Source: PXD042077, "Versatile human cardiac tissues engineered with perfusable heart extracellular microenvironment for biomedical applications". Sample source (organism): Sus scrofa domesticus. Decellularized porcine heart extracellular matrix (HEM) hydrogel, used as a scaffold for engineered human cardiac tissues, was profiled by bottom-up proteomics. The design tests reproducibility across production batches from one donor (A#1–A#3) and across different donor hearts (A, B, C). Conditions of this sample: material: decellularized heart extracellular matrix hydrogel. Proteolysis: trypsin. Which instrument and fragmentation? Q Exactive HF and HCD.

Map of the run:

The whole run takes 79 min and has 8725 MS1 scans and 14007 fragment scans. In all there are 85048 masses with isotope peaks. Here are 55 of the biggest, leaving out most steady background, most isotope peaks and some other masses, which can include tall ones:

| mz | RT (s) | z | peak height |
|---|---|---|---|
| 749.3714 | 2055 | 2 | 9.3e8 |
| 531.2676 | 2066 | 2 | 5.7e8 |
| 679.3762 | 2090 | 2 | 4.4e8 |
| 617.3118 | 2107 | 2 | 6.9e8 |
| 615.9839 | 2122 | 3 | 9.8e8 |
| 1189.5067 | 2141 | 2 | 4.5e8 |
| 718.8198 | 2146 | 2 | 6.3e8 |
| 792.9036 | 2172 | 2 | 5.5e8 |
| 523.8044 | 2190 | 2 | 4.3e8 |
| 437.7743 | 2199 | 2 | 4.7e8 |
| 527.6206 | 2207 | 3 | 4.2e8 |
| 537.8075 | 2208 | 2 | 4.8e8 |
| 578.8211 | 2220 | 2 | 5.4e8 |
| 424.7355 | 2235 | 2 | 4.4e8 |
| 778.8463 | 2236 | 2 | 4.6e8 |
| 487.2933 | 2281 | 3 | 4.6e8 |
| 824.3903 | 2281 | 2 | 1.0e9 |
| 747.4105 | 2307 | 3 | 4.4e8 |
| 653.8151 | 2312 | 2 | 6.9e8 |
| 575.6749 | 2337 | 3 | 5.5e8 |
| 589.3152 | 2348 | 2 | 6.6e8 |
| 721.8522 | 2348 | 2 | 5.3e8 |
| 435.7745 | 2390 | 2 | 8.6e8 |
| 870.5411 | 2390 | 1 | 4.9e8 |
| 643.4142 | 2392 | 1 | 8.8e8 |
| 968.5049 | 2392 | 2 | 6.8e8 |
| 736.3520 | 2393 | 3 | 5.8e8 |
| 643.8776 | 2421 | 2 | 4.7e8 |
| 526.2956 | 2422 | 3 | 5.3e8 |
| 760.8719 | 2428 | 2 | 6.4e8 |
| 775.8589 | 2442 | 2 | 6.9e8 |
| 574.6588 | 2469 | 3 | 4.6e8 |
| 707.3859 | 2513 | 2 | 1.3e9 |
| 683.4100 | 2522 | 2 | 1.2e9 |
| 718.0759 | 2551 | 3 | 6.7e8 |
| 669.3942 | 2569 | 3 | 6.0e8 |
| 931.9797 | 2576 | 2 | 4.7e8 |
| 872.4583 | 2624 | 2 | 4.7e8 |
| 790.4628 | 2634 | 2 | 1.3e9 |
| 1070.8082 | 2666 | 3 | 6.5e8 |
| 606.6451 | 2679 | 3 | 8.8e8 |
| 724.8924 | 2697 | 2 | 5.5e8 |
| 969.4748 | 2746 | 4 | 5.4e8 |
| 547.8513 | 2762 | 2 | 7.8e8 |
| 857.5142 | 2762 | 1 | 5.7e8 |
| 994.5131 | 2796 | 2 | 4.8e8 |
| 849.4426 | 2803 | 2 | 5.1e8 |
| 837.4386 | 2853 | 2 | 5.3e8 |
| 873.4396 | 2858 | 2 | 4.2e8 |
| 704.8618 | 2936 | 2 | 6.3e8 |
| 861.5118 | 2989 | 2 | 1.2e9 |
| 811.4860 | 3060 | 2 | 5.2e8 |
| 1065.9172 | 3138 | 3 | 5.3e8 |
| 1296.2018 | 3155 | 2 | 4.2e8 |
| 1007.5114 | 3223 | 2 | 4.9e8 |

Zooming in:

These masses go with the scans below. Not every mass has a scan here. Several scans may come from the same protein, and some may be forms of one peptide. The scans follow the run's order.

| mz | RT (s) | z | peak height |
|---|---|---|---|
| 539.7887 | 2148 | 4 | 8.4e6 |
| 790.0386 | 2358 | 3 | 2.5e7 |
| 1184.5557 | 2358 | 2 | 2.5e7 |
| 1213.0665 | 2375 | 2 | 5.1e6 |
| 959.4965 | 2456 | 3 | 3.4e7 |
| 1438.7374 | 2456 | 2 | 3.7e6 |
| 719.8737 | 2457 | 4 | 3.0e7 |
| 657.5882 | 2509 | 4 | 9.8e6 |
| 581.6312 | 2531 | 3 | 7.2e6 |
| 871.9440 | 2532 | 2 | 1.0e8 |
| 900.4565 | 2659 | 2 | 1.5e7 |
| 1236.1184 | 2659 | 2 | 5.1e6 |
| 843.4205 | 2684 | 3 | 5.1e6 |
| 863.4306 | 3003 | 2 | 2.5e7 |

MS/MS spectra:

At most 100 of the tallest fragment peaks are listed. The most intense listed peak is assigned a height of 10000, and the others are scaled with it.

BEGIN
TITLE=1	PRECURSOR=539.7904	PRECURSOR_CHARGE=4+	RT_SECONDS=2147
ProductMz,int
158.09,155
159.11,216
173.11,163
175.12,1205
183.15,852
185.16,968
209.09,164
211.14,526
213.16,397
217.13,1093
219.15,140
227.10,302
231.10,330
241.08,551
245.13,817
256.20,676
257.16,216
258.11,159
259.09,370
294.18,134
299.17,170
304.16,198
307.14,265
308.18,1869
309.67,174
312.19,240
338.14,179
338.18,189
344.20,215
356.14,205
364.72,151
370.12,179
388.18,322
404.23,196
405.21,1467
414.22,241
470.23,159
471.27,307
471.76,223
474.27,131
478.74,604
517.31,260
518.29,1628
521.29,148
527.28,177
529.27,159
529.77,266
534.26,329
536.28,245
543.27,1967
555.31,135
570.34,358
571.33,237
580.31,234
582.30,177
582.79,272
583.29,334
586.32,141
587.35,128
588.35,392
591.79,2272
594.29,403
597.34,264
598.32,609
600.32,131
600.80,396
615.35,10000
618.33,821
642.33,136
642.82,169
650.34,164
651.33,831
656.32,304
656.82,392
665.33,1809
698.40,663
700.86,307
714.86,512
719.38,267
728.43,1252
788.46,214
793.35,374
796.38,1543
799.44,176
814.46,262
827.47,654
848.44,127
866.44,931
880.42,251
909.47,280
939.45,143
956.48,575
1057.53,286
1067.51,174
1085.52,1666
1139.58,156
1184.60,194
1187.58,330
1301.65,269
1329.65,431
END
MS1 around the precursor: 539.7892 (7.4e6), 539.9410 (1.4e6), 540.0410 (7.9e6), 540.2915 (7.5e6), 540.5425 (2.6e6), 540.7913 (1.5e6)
Plausible peptides:
#1 RKGEVQEEEPFVLPLTER [firm]
Assigned peaks:
y5	615.35
b10^2	591.79
b9^2	543.27
y5^2	308.18
b11^2	665.33
b9	1085.52
y4	518.29
y3	405.21
y6	728.43
y1	175.12
PF-CO internal	217.13
VL-CO internal	185.16
LP-CO internal	183.15
b16^3	618.33
PF internal	245.13
b6	698.40
y5-NH3	598.32
b8^2	478.74
b8	956.48
EE-H2O internal	241.08
LP internal	211.14
b12^2	714.86
b11	1329.65
VL internal	213.16
b11-NH3^2	656.82
EE internal	259.09
b5	570.34
b10-H2O^2 M+1	583.29
TE internal	231.10
b9-H2O^2	534.26
y3-NH3	388.18
b4	471.27
b11-H2O^2	656.32
EP internal	227.10
a9	1057.53
b10-H2O^2	582.79
a11	1301.65
prec^3	719.38
y5-H2O	597.34
b7^2	414.22
PLT internal	312.19
PFV internal	344.20
y2	304.16
b9-H2O	1067.51
y5-H2O^2	299.17
EP-H2O internal	209.09
QE internal	258.11
b8-NH3^2	470.23
y1-NH3	158.09
y6^2	364.72
b8-NH3	939.45
PLT-H2O internal	294.18
Probably co-isolated: SVEDAQEASLALTQR [z=3] - y3 404.23, y4 517.31, y5 588.35, y7 788.46

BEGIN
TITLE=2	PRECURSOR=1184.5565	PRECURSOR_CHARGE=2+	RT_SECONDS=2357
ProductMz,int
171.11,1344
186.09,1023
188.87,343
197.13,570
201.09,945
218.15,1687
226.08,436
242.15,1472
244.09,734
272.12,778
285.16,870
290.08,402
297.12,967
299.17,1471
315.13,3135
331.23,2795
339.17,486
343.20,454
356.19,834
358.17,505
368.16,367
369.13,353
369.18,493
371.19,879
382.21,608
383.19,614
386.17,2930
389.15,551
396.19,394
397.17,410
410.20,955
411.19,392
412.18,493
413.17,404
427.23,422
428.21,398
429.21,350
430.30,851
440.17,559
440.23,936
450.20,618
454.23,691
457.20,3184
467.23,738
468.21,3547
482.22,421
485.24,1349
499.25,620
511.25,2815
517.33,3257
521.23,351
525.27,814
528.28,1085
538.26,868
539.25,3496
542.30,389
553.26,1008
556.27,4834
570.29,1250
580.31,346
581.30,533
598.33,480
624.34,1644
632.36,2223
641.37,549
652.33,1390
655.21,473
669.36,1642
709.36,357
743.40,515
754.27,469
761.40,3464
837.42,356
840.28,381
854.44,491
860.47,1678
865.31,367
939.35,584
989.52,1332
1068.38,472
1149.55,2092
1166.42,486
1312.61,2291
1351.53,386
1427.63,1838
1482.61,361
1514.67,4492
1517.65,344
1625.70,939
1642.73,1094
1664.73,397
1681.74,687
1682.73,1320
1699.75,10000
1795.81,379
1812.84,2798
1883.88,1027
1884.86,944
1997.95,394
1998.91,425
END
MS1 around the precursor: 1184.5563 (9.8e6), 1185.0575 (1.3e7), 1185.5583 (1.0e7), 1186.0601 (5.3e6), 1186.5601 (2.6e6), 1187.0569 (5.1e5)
Plausible peptides:
#1 VAAENAIGQSDYC[+57.0215]EVEDSVLAK [firm]
Assigned peaks:
y15	1699.75
b6	556.27
y13	1514.67
b5-NH3	468.21
b6-NH3	539.25
y7	761.40
y5	517.33
AEN internal	315.13
AAEN internal	386.17
y16	1812.84
y3	331.23
y11	1312.61
y6	632.36
y10	1149.55
y12	1427.63
y2	218.15
y8	860.47
b7	669.36
b3	242.15
NAI internal	299.17
b7-NH3	652.33
b5	485.24
b2	171.11
y9	989.52
y15-NH3	1682.73
y14	1642.73
a6	528.28
y17	1883.88
NA internal	186.09
AEN-H2O internal	297.12
AE internal	201.09
y14-NH3	1625.70
b4	371.19
b6-H2O	538.26
y4	430.30
NAIG internal	356.19
AAE internal	272.12
b5-H2O	467.23
EN internal	244.09
y15-H2O	1681.74
C[+57.0215]EV internal	389.15
a7	641.37
y7-H2O	743.40
b9	854.44
a4	343.20
EN-H2O internal	226.08
C[+57.0215]E internal	290.08
ENAI internal	428.21
y16-NH3	1795.81
b9-NH3	837.42

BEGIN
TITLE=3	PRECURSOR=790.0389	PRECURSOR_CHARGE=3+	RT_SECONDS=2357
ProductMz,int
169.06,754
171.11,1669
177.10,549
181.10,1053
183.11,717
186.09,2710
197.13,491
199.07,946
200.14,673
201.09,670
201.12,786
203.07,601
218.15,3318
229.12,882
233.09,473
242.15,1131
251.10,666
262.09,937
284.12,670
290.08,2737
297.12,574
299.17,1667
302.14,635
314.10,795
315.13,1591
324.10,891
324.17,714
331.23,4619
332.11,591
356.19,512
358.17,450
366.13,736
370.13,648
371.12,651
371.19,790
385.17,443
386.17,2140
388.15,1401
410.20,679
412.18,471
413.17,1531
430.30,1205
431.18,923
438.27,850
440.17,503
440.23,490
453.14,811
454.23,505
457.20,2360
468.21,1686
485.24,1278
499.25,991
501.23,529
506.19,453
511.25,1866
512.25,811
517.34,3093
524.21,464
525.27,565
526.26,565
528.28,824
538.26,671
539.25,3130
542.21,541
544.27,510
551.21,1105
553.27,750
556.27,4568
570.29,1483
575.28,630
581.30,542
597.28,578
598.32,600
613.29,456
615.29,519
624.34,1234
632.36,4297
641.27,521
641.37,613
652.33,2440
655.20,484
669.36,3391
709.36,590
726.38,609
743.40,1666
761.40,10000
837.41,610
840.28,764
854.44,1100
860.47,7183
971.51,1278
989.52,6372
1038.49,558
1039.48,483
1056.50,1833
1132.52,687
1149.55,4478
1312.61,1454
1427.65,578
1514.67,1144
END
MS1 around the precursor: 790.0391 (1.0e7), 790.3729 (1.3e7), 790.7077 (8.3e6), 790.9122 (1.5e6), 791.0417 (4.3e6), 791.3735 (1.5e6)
Same neutral mass as scan 2, in a different charge state and at about the same time. Shared peaks include scan 2's y6, y7, y8, y9, y10, y11, y12 and y13.
Plausible peptides:
#1 VAAENAIGQSDYC[+57.0215]EVEDSVLAK [firm]
Assigned peaks:
y7	761.40
y8	860.47
y9	989.52
y3	331.23
b6	556.27
y10	1149.55
y6	632.36
b7	669.36
y2	218.15
b6-NH3	539.25
y5	517.34
C[+57.0215]E internal	290.08
NA internal	186.09
b7-NH3	652.33
AAEN internal	386.17
b11	1056.50
b5-NH3	468.21
b2	171.11
NAI internal	299.17
y7-H2O	743.40
AEN internal	315.13
y11	1312.61
GQSD internal	388.15
b5	485.24
y9-H2O	971.51
y4	430.30
y13	1514.67
b3	242.15
b9	854.44
C[+57.0215]E-CO internal	262.09
VEDS internal	431.18
YC[+57.0215] internal	324.10
EV internal	229.12
a6	528.28
YC[+57.0215]E internal	453.14
EDS-H2O internal	314.10
y2-NH3	201.12
SDY internal	366.13
y10-NH3	1132.52
y2-H2O	200.14
b6-H2O	538.26
DSV-H2O internal	284.12
AE internal	201.09
DSV internal	302.14
y10^2	575.28
b9-NH3	837.41
b8	726.38
SD internal	203.07
EDS internal	332.11
b8-NH3	709.36
y12	1427.65
AEN-H2O internal	297.12
b11-H2O	1038.49
NAIG internal	356.19

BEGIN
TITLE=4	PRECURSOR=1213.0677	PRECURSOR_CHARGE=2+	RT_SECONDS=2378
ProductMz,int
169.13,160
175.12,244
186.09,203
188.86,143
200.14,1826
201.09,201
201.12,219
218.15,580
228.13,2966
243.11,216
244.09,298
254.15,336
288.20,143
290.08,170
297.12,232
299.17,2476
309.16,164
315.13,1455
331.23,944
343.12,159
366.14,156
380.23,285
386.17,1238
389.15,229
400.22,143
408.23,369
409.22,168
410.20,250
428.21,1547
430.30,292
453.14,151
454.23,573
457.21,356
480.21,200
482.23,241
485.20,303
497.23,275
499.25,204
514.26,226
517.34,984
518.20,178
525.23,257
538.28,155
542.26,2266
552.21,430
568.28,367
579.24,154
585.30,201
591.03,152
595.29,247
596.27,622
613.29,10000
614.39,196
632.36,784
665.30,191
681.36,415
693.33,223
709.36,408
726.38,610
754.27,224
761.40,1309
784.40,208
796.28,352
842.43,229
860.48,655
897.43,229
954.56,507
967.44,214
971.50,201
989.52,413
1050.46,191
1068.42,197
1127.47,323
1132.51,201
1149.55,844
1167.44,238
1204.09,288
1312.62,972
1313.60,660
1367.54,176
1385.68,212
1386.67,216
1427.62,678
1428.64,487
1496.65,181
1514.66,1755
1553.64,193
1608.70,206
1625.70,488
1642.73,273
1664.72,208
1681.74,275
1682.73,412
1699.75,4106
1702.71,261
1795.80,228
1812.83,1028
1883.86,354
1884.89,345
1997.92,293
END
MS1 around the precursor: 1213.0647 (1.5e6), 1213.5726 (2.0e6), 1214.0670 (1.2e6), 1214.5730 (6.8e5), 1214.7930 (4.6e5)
Compared with scan 2, this peptide measures about 57.02 Da heavier. The peaks in common include that scan's y9, y10, y11, y13, y14, y15, y16 and y17. Shifted by that mass: that scan's b2 to 228.13, b3 to 299.17, b4 to 428.21, b5 to 542.26, b6 to 613.29.
Plausible peptides:
#1 [+57.0215]-VAAENAIGQSDYC[+57.0215]EVEDSVLAK [fair]
Assigned peaks:
b6	613.29
y15	1699.75
b2	228.13
b3	299.17
b5	542.26
a2	200.14
y13	1514.66
b4	428.21
AEN internal	315.13
y7	761.40
AAEN internal	386.17
y16	1812.83
y5	517.34
y11	1312.62
y3	331.23
y10	1149.55
y6	632.36
y8	860.48
b6-NH3	596.27
b7	726.38
y2	218.15
y14-NH3	1625.70
YC[+57.0215]EV internal	552.21
y9	989.52
y15-NH3	1682.73
b7-NH3	709.36
y17	1883.86
EN internal	244.09
y18	1997.92
y4	430.30
y15-H2O	1681.74
y14	1642.73
b5-NH3	525.23
b4-H2O	410.20
b6-H2O	595.29
AEN-H2O internal	297.12
C[+57.0215]EV internal	389.15
y16-NH3	1795.80
a5	514.26
y2-NH3	201.12
b15	1664.72
NA internal	186.09
AE internal	201.09
y9-H2O	971.50
y10-NH3	1132.51
a6	585.30
y13-H2O	1496.65
C[+57.0215]E internal	290.08
YC[+57.0215]E internal	453.14
a4	400.22

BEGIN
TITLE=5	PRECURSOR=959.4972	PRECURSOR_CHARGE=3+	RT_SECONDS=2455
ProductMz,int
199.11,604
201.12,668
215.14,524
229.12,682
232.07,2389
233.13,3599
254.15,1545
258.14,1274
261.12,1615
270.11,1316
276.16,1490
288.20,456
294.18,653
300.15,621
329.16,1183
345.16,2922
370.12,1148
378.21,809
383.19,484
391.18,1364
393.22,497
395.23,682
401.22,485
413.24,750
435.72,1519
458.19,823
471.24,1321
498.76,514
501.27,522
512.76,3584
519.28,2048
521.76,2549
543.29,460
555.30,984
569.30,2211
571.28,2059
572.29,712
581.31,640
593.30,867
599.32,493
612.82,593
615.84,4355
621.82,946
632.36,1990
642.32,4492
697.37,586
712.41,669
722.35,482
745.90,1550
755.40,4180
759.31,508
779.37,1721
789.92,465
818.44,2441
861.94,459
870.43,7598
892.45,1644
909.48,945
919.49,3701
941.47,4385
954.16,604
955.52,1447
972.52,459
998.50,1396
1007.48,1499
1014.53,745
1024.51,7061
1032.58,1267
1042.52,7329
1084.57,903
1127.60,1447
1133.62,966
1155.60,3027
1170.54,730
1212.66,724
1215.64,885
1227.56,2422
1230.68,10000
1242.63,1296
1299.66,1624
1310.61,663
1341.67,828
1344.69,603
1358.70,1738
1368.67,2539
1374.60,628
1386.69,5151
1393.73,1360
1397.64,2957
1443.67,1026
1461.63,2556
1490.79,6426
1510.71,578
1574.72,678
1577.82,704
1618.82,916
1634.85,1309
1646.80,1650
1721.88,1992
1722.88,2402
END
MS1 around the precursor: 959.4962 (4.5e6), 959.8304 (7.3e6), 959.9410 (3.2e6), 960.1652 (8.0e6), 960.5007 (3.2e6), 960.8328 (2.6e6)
Plausible peptides:
#1 RGDEIALDATISGSPYPTITWLKDEK [firm]
Assigned peaks:
y10	1230.68
b8	870.43
b10	1042.52
b10-H2O	1024.51
y12	1490.79
b14	1386.69
b6	642.32
b9	941.47
y10^2	615.84
b7	755.40
y7	919.49
PY-CO internal	233.13
b10-H2O^2	512.76
b11	1155.60
b10^2	521.76
b14-H2O	1368.67
y6	818.44
y15 M+1	1722.88
b11-H2O^2	569.30
b5	571.28
y4	519.28
y15	1721.88
y5	632.36
a14	1358.70
b16	1646.80
b13	1299.66
PY internal	261.12
y12^2	745.90
b8^2	435.72
y2	276.16
a11	1127.60
y3	391.18
y11	1393.73
b9^2	471.24
y14	1634.85
b12	1242.63
y2-H2O	258.14
y8	1032.58
b3	329.16
y9	1133.62
b12^2	621.82
a16	1618.82
b7^2	378.21
IALD internal	413.24
a10	1014.53
y10-H2O	1212.66
y13	1577.82
LD internal	229.12
PTITWL internal	712.41
IS internal	201.12
ALD internal	300.15
PT internal	199.11
b12-H2O^2	612.82
y11^2	697.37
TI internal	215.14
y4-H2O	501.27
PTITW internal	599.32
ITW internal	401.22
a5	543.29

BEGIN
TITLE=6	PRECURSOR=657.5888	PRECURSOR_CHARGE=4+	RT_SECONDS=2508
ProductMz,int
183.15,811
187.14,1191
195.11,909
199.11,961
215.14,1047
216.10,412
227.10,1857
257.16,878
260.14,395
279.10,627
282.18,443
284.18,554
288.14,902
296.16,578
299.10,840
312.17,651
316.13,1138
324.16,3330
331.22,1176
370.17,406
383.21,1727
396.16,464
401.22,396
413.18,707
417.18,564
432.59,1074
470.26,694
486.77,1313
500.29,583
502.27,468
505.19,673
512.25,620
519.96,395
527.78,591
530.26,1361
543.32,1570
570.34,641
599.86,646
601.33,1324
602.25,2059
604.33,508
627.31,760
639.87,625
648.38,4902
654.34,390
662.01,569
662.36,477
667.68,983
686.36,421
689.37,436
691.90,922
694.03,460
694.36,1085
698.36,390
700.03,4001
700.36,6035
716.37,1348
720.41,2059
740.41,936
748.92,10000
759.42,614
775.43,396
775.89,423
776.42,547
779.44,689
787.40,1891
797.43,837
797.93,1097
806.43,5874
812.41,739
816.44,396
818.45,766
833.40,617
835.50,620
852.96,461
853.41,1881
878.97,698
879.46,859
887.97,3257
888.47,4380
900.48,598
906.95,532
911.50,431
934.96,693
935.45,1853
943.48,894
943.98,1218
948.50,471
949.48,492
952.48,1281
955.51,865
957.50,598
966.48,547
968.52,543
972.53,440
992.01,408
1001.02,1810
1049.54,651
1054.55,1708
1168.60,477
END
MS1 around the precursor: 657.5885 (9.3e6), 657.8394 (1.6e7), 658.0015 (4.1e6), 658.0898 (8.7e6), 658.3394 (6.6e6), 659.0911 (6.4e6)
Plausible peptides:
#1 LTWEPPEYDGGSPILHYVLERR [firm]
Assigned peaks:
y13^2	748.92
y18^3 M+1	700.36
y14^2	806.43
y10^2	648.38
y15^2 M+1	888.47
y18^3	700.03
EPP internal	324.16
y15^2	887.97
PPEYD internal	602.25
y12^2	720.41
b7	853.41
EP internal	227.10
y17^2	1001.02
b3-H2O	383.21
y8^2	543.32
b4	530.26
y7^2	486.77
y16-NH3^2	943.98
a2	187.14
y2	331.22
WE internal	316.13
y14-NH3^2	797.93
y10^3	432.59
b2	215.14
y17^3	667.68
EP-CO internal	199.11
y13-NH3^2	740.41
y11^2	691.90
PP internal	195.11
TW internal	288.14
y16-H2O^2	943.48
y7-NH3	955.51
y15-NH3^2	879.46
y14-H2O^2	797.43
y6-NH3	818.45
b5	627.31
WEP internal	413.18
y15-H2O^2	878.97
PEYD internal	505.19
y18^2	1049.54
y9^2	599.86
YD internal	279.10
y10-NH3^2	639.87
b4-H2O	512.25
a4	502.27
y7	972.53
y17-H2O^2	992.01
b3	401.22
TW-CO internal	260.14

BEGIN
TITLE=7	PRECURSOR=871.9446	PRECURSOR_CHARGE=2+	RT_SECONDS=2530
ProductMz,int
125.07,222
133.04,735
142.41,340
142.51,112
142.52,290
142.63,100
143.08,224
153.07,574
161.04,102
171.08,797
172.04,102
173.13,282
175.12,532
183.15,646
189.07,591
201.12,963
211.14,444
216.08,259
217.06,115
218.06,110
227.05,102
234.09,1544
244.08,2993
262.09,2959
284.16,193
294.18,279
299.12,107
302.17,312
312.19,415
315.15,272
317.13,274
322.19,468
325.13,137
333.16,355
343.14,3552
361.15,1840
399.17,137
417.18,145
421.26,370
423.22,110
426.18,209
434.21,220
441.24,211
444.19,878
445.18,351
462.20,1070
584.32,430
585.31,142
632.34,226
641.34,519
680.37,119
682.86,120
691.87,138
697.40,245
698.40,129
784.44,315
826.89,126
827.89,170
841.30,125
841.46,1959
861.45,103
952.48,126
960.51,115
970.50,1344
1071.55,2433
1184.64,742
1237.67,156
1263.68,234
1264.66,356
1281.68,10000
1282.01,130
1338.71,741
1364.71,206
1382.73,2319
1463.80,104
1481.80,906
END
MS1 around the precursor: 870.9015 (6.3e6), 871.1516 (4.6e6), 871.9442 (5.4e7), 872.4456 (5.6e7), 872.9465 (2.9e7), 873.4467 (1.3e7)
Plausible peptides:
#1 C[+57.0215]TVTPLTEGSLYVFR [firm]
Assigned peaks:
y11	1281.68
b3-H2O	343.14
b2-H2O	244.08
b2	262.09
y9	1071.55
y12	1382.73
y7	841.46
b3	361.15
a2	234.09
y8	970.50
b4	462.20
TV internal	201.12
y13	1481.80
b4-H2O	444.19
y10	1184.64
a1	133.04
PL-CO internal	183.15
y1	175.12
y11^2	641.34
y2	322.19
PL internal	211.14
y4	584.32
TPL internal	312.19
y3	421.26
y11-NH3	1264.66
a3	333.16
y6	784.44
TVT internal	302.17
TV-CO internal	173.13
TPL-H2O internal	294.18
y5	697.40
y11-H2O	1263.68
y11-H2O^2	632.34
a4	434.21
PLTE internal	441.24
y12-H2O	1364.71
TVT-H2O internal	284.16
y12^2	691.87
y8-H2O	952.48
y12-H2O^2	682.86
y13-H2O	1463.80

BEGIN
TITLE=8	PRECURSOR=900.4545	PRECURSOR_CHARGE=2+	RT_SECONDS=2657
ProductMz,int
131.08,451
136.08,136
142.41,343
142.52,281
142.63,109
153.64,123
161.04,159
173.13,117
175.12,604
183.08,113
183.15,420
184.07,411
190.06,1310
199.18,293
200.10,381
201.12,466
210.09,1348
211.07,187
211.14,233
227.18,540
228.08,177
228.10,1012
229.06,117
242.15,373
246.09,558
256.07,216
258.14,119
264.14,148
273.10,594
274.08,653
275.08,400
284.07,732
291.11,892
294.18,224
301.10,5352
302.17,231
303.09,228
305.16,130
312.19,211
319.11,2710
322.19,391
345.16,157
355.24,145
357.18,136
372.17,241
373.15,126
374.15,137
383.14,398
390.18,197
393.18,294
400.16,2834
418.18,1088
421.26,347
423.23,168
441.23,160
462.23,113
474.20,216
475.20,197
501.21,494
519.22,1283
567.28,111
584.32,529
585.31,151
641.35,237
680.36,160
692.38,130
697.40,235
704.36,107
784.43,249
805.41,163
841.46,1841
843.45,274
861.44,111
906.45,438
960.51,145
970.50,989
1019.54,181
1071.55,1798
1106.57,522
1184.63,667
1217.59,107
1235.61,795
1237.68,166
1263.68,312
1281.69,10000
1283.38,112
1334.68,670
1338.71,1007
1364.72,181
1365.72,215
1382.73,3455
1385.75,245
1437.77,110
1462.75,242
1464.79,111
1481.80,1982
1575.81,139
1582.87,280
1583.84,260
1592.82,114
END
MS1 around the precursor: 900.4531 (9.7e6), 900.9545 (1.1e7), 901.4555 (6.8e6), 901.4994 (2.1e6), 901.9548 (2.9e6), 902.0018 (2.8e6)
Relative to scan 7, the neutral mass is about 57.02 Da heavier. Shared peaks include scan 7's y7, y8, y9, y10, y11, y11^2, y12 and y13. Shifted by that mass: that scan's b2 to 319.11, b3 to 418.18, b4 to 519.22.
Plausible peptides:
#1 [+57.0215]-C[+57.0215]TVTPLTEGSLYVFR [fair]
Assigned peaks:
y11	1281.69
b2-H2O	301.10
y12	1382.73
b3-H2O	400.16
b2	319.11
y13	1481.80
y7	841.46
y9	1071.55
a1	190.06
b4	519.22
b3	418.18
y8	970.50
a2	291.11
y10	1184.63
y1	175.12
y4	584.32
b4-H2O	501.21
TV internal	201.12
PL-CO internal	183.15
y2	322.19
y3	421.26
y11-H2O	1263.68
y6	784.43
y11^2	641.35
y5	697.40
PL internal	211.14
TVT internal	302.17
TPL-H2O internal	294.18
y12-H2O M+1	1365.72
TPL internal	312.19
a3	390.18
y12-H2O	1364.72
PLTE internal	441.23
imm(Y)	136.08
y2-NH3	305.16
GSL internal	258.14
TV-CO internal	173.13

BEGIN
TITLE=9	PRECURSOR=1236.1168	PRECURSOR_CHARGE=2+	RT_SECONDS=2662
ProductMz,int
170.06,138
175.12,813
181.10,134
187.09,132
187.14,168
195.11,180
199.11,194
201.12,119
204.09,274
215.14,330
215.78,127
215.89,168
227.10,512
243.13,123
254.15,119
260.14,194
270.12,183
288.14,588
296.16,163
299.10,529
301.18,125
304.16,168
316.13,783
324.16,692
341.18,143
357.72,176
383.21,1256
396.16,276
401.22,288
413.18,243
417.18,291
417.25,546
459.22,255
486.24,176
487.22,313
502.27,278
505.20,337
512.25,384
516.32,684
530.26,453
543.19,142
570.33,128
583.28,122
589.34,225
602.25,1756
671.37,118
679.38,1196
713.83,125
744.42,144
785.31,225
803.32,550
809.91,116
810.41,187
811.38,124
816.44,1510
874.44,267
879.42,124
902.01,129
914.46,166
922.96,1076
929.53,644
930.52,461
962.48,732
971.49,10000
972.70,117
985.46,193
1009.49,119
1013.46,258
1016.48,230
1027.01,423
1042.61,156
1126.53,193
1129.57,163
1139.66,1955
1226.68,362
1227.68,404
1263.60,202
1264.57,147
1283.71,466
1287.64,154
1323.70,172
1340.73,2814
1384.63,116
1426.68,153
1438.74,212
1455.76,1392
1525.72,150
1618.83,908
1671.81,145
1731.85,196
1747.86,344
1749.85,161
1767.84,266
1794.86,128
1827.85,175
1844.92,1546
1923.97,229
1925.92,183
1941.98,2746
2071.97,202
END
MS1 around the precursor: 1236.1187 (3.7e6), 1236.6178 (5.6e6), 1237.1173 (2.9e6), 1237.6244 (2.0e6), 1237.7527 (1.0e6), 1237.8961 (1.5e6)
Relative to scan 6, this peptide measures about 156.11 Da lighter. Recurring here: scan 6's b2, b3 and b4. Moved by the same mass, divided by the ion's charge: that scan's y2 to 175.12 (y1 here), y7 to 816.44 (y6 here), y15^2 to 809.91 (y14^2 here), y17^2 to 922.96 (y16^2 here), y18^2 to 971.49 (y17^2 here).
Plausible peptides:
#1 LTWEPPEYDGGSPILHYVLER [firm]
Assigned peaks:
y17^2	971.49
y12	1340.73
y17	1941.98
y9	1139.66
PPEYD internal	602.25
y16	1844.92
y6	816.44
y13	1455.76
b3-H2O	383.21
y5	679.38
y16^2	922.96
y14	1618.83
y1	175.12
WE internal	316.13
y17-H2O^2	962.48
EPP internal	324.16
y4	516.32
y7	929.53
TW internal	288.14
y3	417.25
EP internal	227.10
y11	1283.71
b4	530.26
y18-H2O^2	1027.01
y10 M+1	1227.68
b4-H2O	512.25
y10	1226.68
y15	1747.86
PEYD internal	505.20
b2	215.14
PPEY internal	487.22
TWE internal	417.18
b3	401.22
a4	502.27
y15^2	874.44
WEP internal	413.18
b8	1016.48
y17-H2O	1923.97
y13-NH3	1438.74
EP-CO internal	199.11
TW-CO internal	260.14
y14^2 M+1	810.41
TW-H2O internal	270.12
PP internal	195.11
y12-NH3	1323.70
y2	304.16
a2	187.14
y8	1042.61
LE internal	243.13
y14^2	809.91

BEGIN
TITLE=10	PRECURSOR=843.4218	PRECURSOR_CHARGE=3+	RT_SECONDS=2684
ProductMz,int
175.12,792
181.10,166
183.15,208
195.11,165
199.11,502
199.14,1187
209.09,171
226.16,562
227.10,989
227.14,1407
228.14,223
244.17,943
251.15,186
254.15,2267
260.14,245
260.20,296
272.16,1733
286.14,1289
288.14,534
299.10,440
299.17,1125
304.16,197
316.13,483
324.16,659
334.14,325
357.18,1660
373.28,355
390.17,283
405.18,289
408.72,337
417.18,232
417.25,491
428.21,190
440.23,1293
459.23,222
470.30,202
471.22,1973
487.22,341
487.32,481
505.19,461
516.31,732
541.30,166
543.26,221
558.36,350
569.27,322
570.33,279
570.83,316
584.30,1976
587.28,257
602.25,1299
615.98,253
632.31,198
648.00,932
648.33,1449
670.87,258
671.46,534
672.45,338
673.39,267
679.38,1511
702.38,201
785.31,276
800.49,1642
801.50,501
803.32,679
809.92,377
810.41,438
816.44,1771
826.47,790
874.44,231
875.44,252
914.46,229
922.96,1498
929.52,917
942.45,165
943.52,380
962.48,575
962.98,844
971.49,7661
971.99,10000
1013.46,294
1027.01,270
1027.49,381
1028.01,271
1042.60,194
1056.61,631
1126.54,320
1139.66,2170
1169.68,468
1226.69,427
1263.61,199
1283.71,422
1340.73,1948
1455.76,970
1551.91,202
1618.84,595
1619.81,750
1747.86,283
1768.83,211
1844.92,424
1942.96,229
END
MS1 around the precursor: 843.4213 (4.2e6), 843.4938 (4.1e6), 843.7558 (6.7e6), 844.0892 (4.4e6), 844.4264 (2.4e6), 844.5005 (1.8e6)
Against scan 9, this peptide measures about 57.02 Da heavier. Recurring here: scan 9's y13, y14, y14^2, y15, y15^2, y16, y16^2 and y17^2. Moved by the same mass: scan 9's b2 to 272.16, b4 to 587.28.
Plausible peptides:
#1 [+57.0215]-LTWEPPEYDGGSPILHYVLER [fair]
Assigned peaks:
y17^2 M+1	971.99
y17^2	971.49
b2-H2O	254.15
y9	1139.66
y12	1340.73
y6	816.44
b2	272.16
y5	679.38
y16^2	922.96
PPEYD internal	602.25
b3-H2O	440.23
EP internal	227.10
y13	1455.76
a2	244.17
y7	929.52
y17-NH3^2	962.98
y1	175.12
y4	516.31
EPP internal	324.16
y14	1618.84
y17-H2O^2	962.48
TW internal	288.14
EP-CO internal	199.11
y3	417.25
WE internal	316.13
PEYD internal	505.19
y14^2 M+1	810.41
y10	1226.69
y16	1844.92
y11	1283.71
y18-NH3^2	1027.49
y14^2	809.92
PPEY internal	487.22
y6^2	408.72
b4-H2O	569.27
y9^2 M+1	570.83
PEY internal	390.17
y15	1747.86
y9^2	570.33
y18-H2O^2	1027.01
y12^2	670.87
b4	587.28
TW-CO internal	260.14
TWE internal	417.18
y15^2	874.44
y2	304.16
y8	1042.60
LH internal	251.15
EP-H2O internal	209.09
PP internal	195.11

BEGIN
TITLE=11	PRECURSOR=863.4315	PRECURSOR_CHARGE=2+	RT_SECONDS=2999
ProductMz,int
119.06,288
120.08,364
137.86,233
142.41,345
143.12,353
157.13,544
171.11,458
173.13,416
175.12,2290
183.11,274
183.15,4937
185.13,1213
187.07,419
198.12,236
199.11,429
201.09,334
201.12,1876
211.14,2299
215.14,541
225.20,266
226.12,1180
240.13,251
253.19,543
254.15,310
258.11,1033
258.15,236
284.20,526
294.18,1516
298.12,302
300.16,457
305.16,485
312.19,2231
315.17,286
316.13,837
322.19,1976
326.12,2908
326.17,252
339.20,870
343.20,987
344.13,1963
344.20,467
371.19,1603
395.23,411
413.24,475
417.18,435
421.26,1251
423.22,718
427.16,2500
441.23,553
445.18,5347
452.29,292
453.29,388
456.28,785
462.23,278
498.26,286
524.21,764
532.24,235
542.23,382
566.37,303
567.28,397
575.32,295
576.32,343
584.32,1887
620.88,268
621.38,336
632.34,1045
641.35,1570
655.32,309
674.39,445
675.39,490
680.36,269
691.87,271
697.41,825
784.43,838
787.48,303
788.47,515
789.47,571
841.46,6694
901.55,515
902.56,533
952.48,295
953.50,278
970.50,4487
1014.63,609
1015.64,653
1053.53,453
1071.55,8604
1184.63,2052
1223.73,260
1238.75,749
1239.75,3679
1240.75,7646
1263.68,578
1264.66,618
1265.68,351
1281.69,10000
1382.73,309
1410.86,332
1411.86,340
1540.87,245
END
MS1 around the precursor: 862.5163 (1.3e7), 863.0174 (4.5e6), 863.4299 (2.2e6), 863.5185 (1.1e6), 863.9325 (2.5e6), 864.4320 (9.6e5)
Against scan 7, the neutral mass is about 17.03 Da lighter. Shared peaks include that scan's y7, y8, y9, y10, y11, y11^2, y12 and y12^2. Shifted by that mass: scan 7's b3 to 344.13, b4 to 445.18.
Plausible peptides:
#1 C[+39.9949]TVTPLTEGSLYVFR [fair]
Assigned peaks:
y11	1281.69
y9	1071.55
y7	841.46
b4	445.18
PL-CO internal	183.15
y8	970.50
b3-H2O	326.12
b4-H2O	427.16
PL internal	211.14
y1	175.12
TPL internal	312.19
y10	1184.63
y2	322.19
b3	344.13
y4	584.32
TV internal	201.12
y11^2	641.35
TPL-H2O internal	294.18
y3	421.26
y11-H2O^2	632.34
y6	784.43
a3	316.13
y5	697.41
b5-H2O	524.21
y11-NH3	1264.66
y11-H2O	1263.68
PLTE internal	441.23
LT internal	215.14
y2-NH3	305.16
TPLT internal	413.24
TP-CO internal	171.11
y9-H2O	1053.53
a4	417.18
TP internal	199.11
EG internal	187.07
TV-CO internal	173.13
b5	542.23
imm(F)	120.08
b6	655.32
y12	1382.73
y8-H2O	952.48
TV-H2O internal	183.11
y12^2	691.87
GSL-H2O internal	240.13
GSL internal	258.15

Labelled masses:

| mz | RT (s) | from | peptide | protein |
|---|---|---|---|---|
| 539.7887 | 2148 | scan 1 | RKGEVQEEEPFVLPLTER | Titin (A0A8D0P1X1) |
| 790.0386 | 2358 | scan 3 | VAAENAIGQSDYC[+57.0215]EVEDSVLAK | Titin (A0A8D0P1X1) |
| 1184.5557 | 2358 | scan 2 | VAAENAIGQSDYC[+57.0215]EVEDSVLAK | Titin (A0A8D0P1X1) |
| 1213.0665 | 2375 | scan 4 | [+57.0215]-VAAENAIGQSDYC[+57.0215]EVEDSVLAK (uncertain) | Titin (A0A8D0P1X1), if the peptide is right |
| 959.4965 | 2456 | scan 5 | RGDEIALDATISGSPYPTITWLKDEK | Titin (A0A8D0P1X1) |
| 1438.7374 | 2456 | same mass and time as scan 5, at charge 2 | RGDEIALDATISGSPYPTITWLKDEK | Titin (A0A8D0P1X1) |
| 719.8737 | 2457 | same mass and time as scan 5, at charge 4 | RGDEIALDATISGSPYPTITWLKDEK | Titin (A0A8D0P1X1) |
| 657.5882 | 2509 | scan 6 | LTWEPPEYDGGSPILHYVLERR | Titin (A0A8D0P1X1) |
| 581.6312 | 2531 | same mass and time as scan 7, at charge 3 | C[+57.0215]TVTPLTEGSLYVFR | Titin (A0A8D0P1X1) |
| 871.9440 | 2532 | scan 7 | C[+57.0215]TVTPLTEGSLYVFR | Titin (A0A8D0P1X1) |
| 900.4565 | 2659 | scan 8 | [+57.0215]-C[+57.0215]TVTPLTEGSLYVFR (uncertain) | Titin (A0A8D0P1X1), if the peptide is right |
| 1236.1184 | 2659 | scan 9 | LTWEPPEYDGGSPILHYVLER | Titin (A0A8D0P1X1) |
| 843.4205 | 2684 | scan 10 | [+57.0215]-LTWEPPEYDGGSPILHYVLER (uncertain) | Titin (A0A8D0P1X1), if the peptide is right |
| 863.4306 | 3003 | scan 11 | C[+39.9949]TVTPLTEGSLYVFR (uncertain) | Titin (A0A8D0P1X1), if the peptide is right |

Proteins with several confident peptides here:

- Scans 1, 2, 3, 5, 6, 7 and 9: 6 peptides of Titin (A0A8D0P1X1). These scans cover residues 7750-7786, 8106-8127, 8301-8326 and 8344-8361 of its 27034 residues. Scans 4, 8, 10 and 11 may belong here too.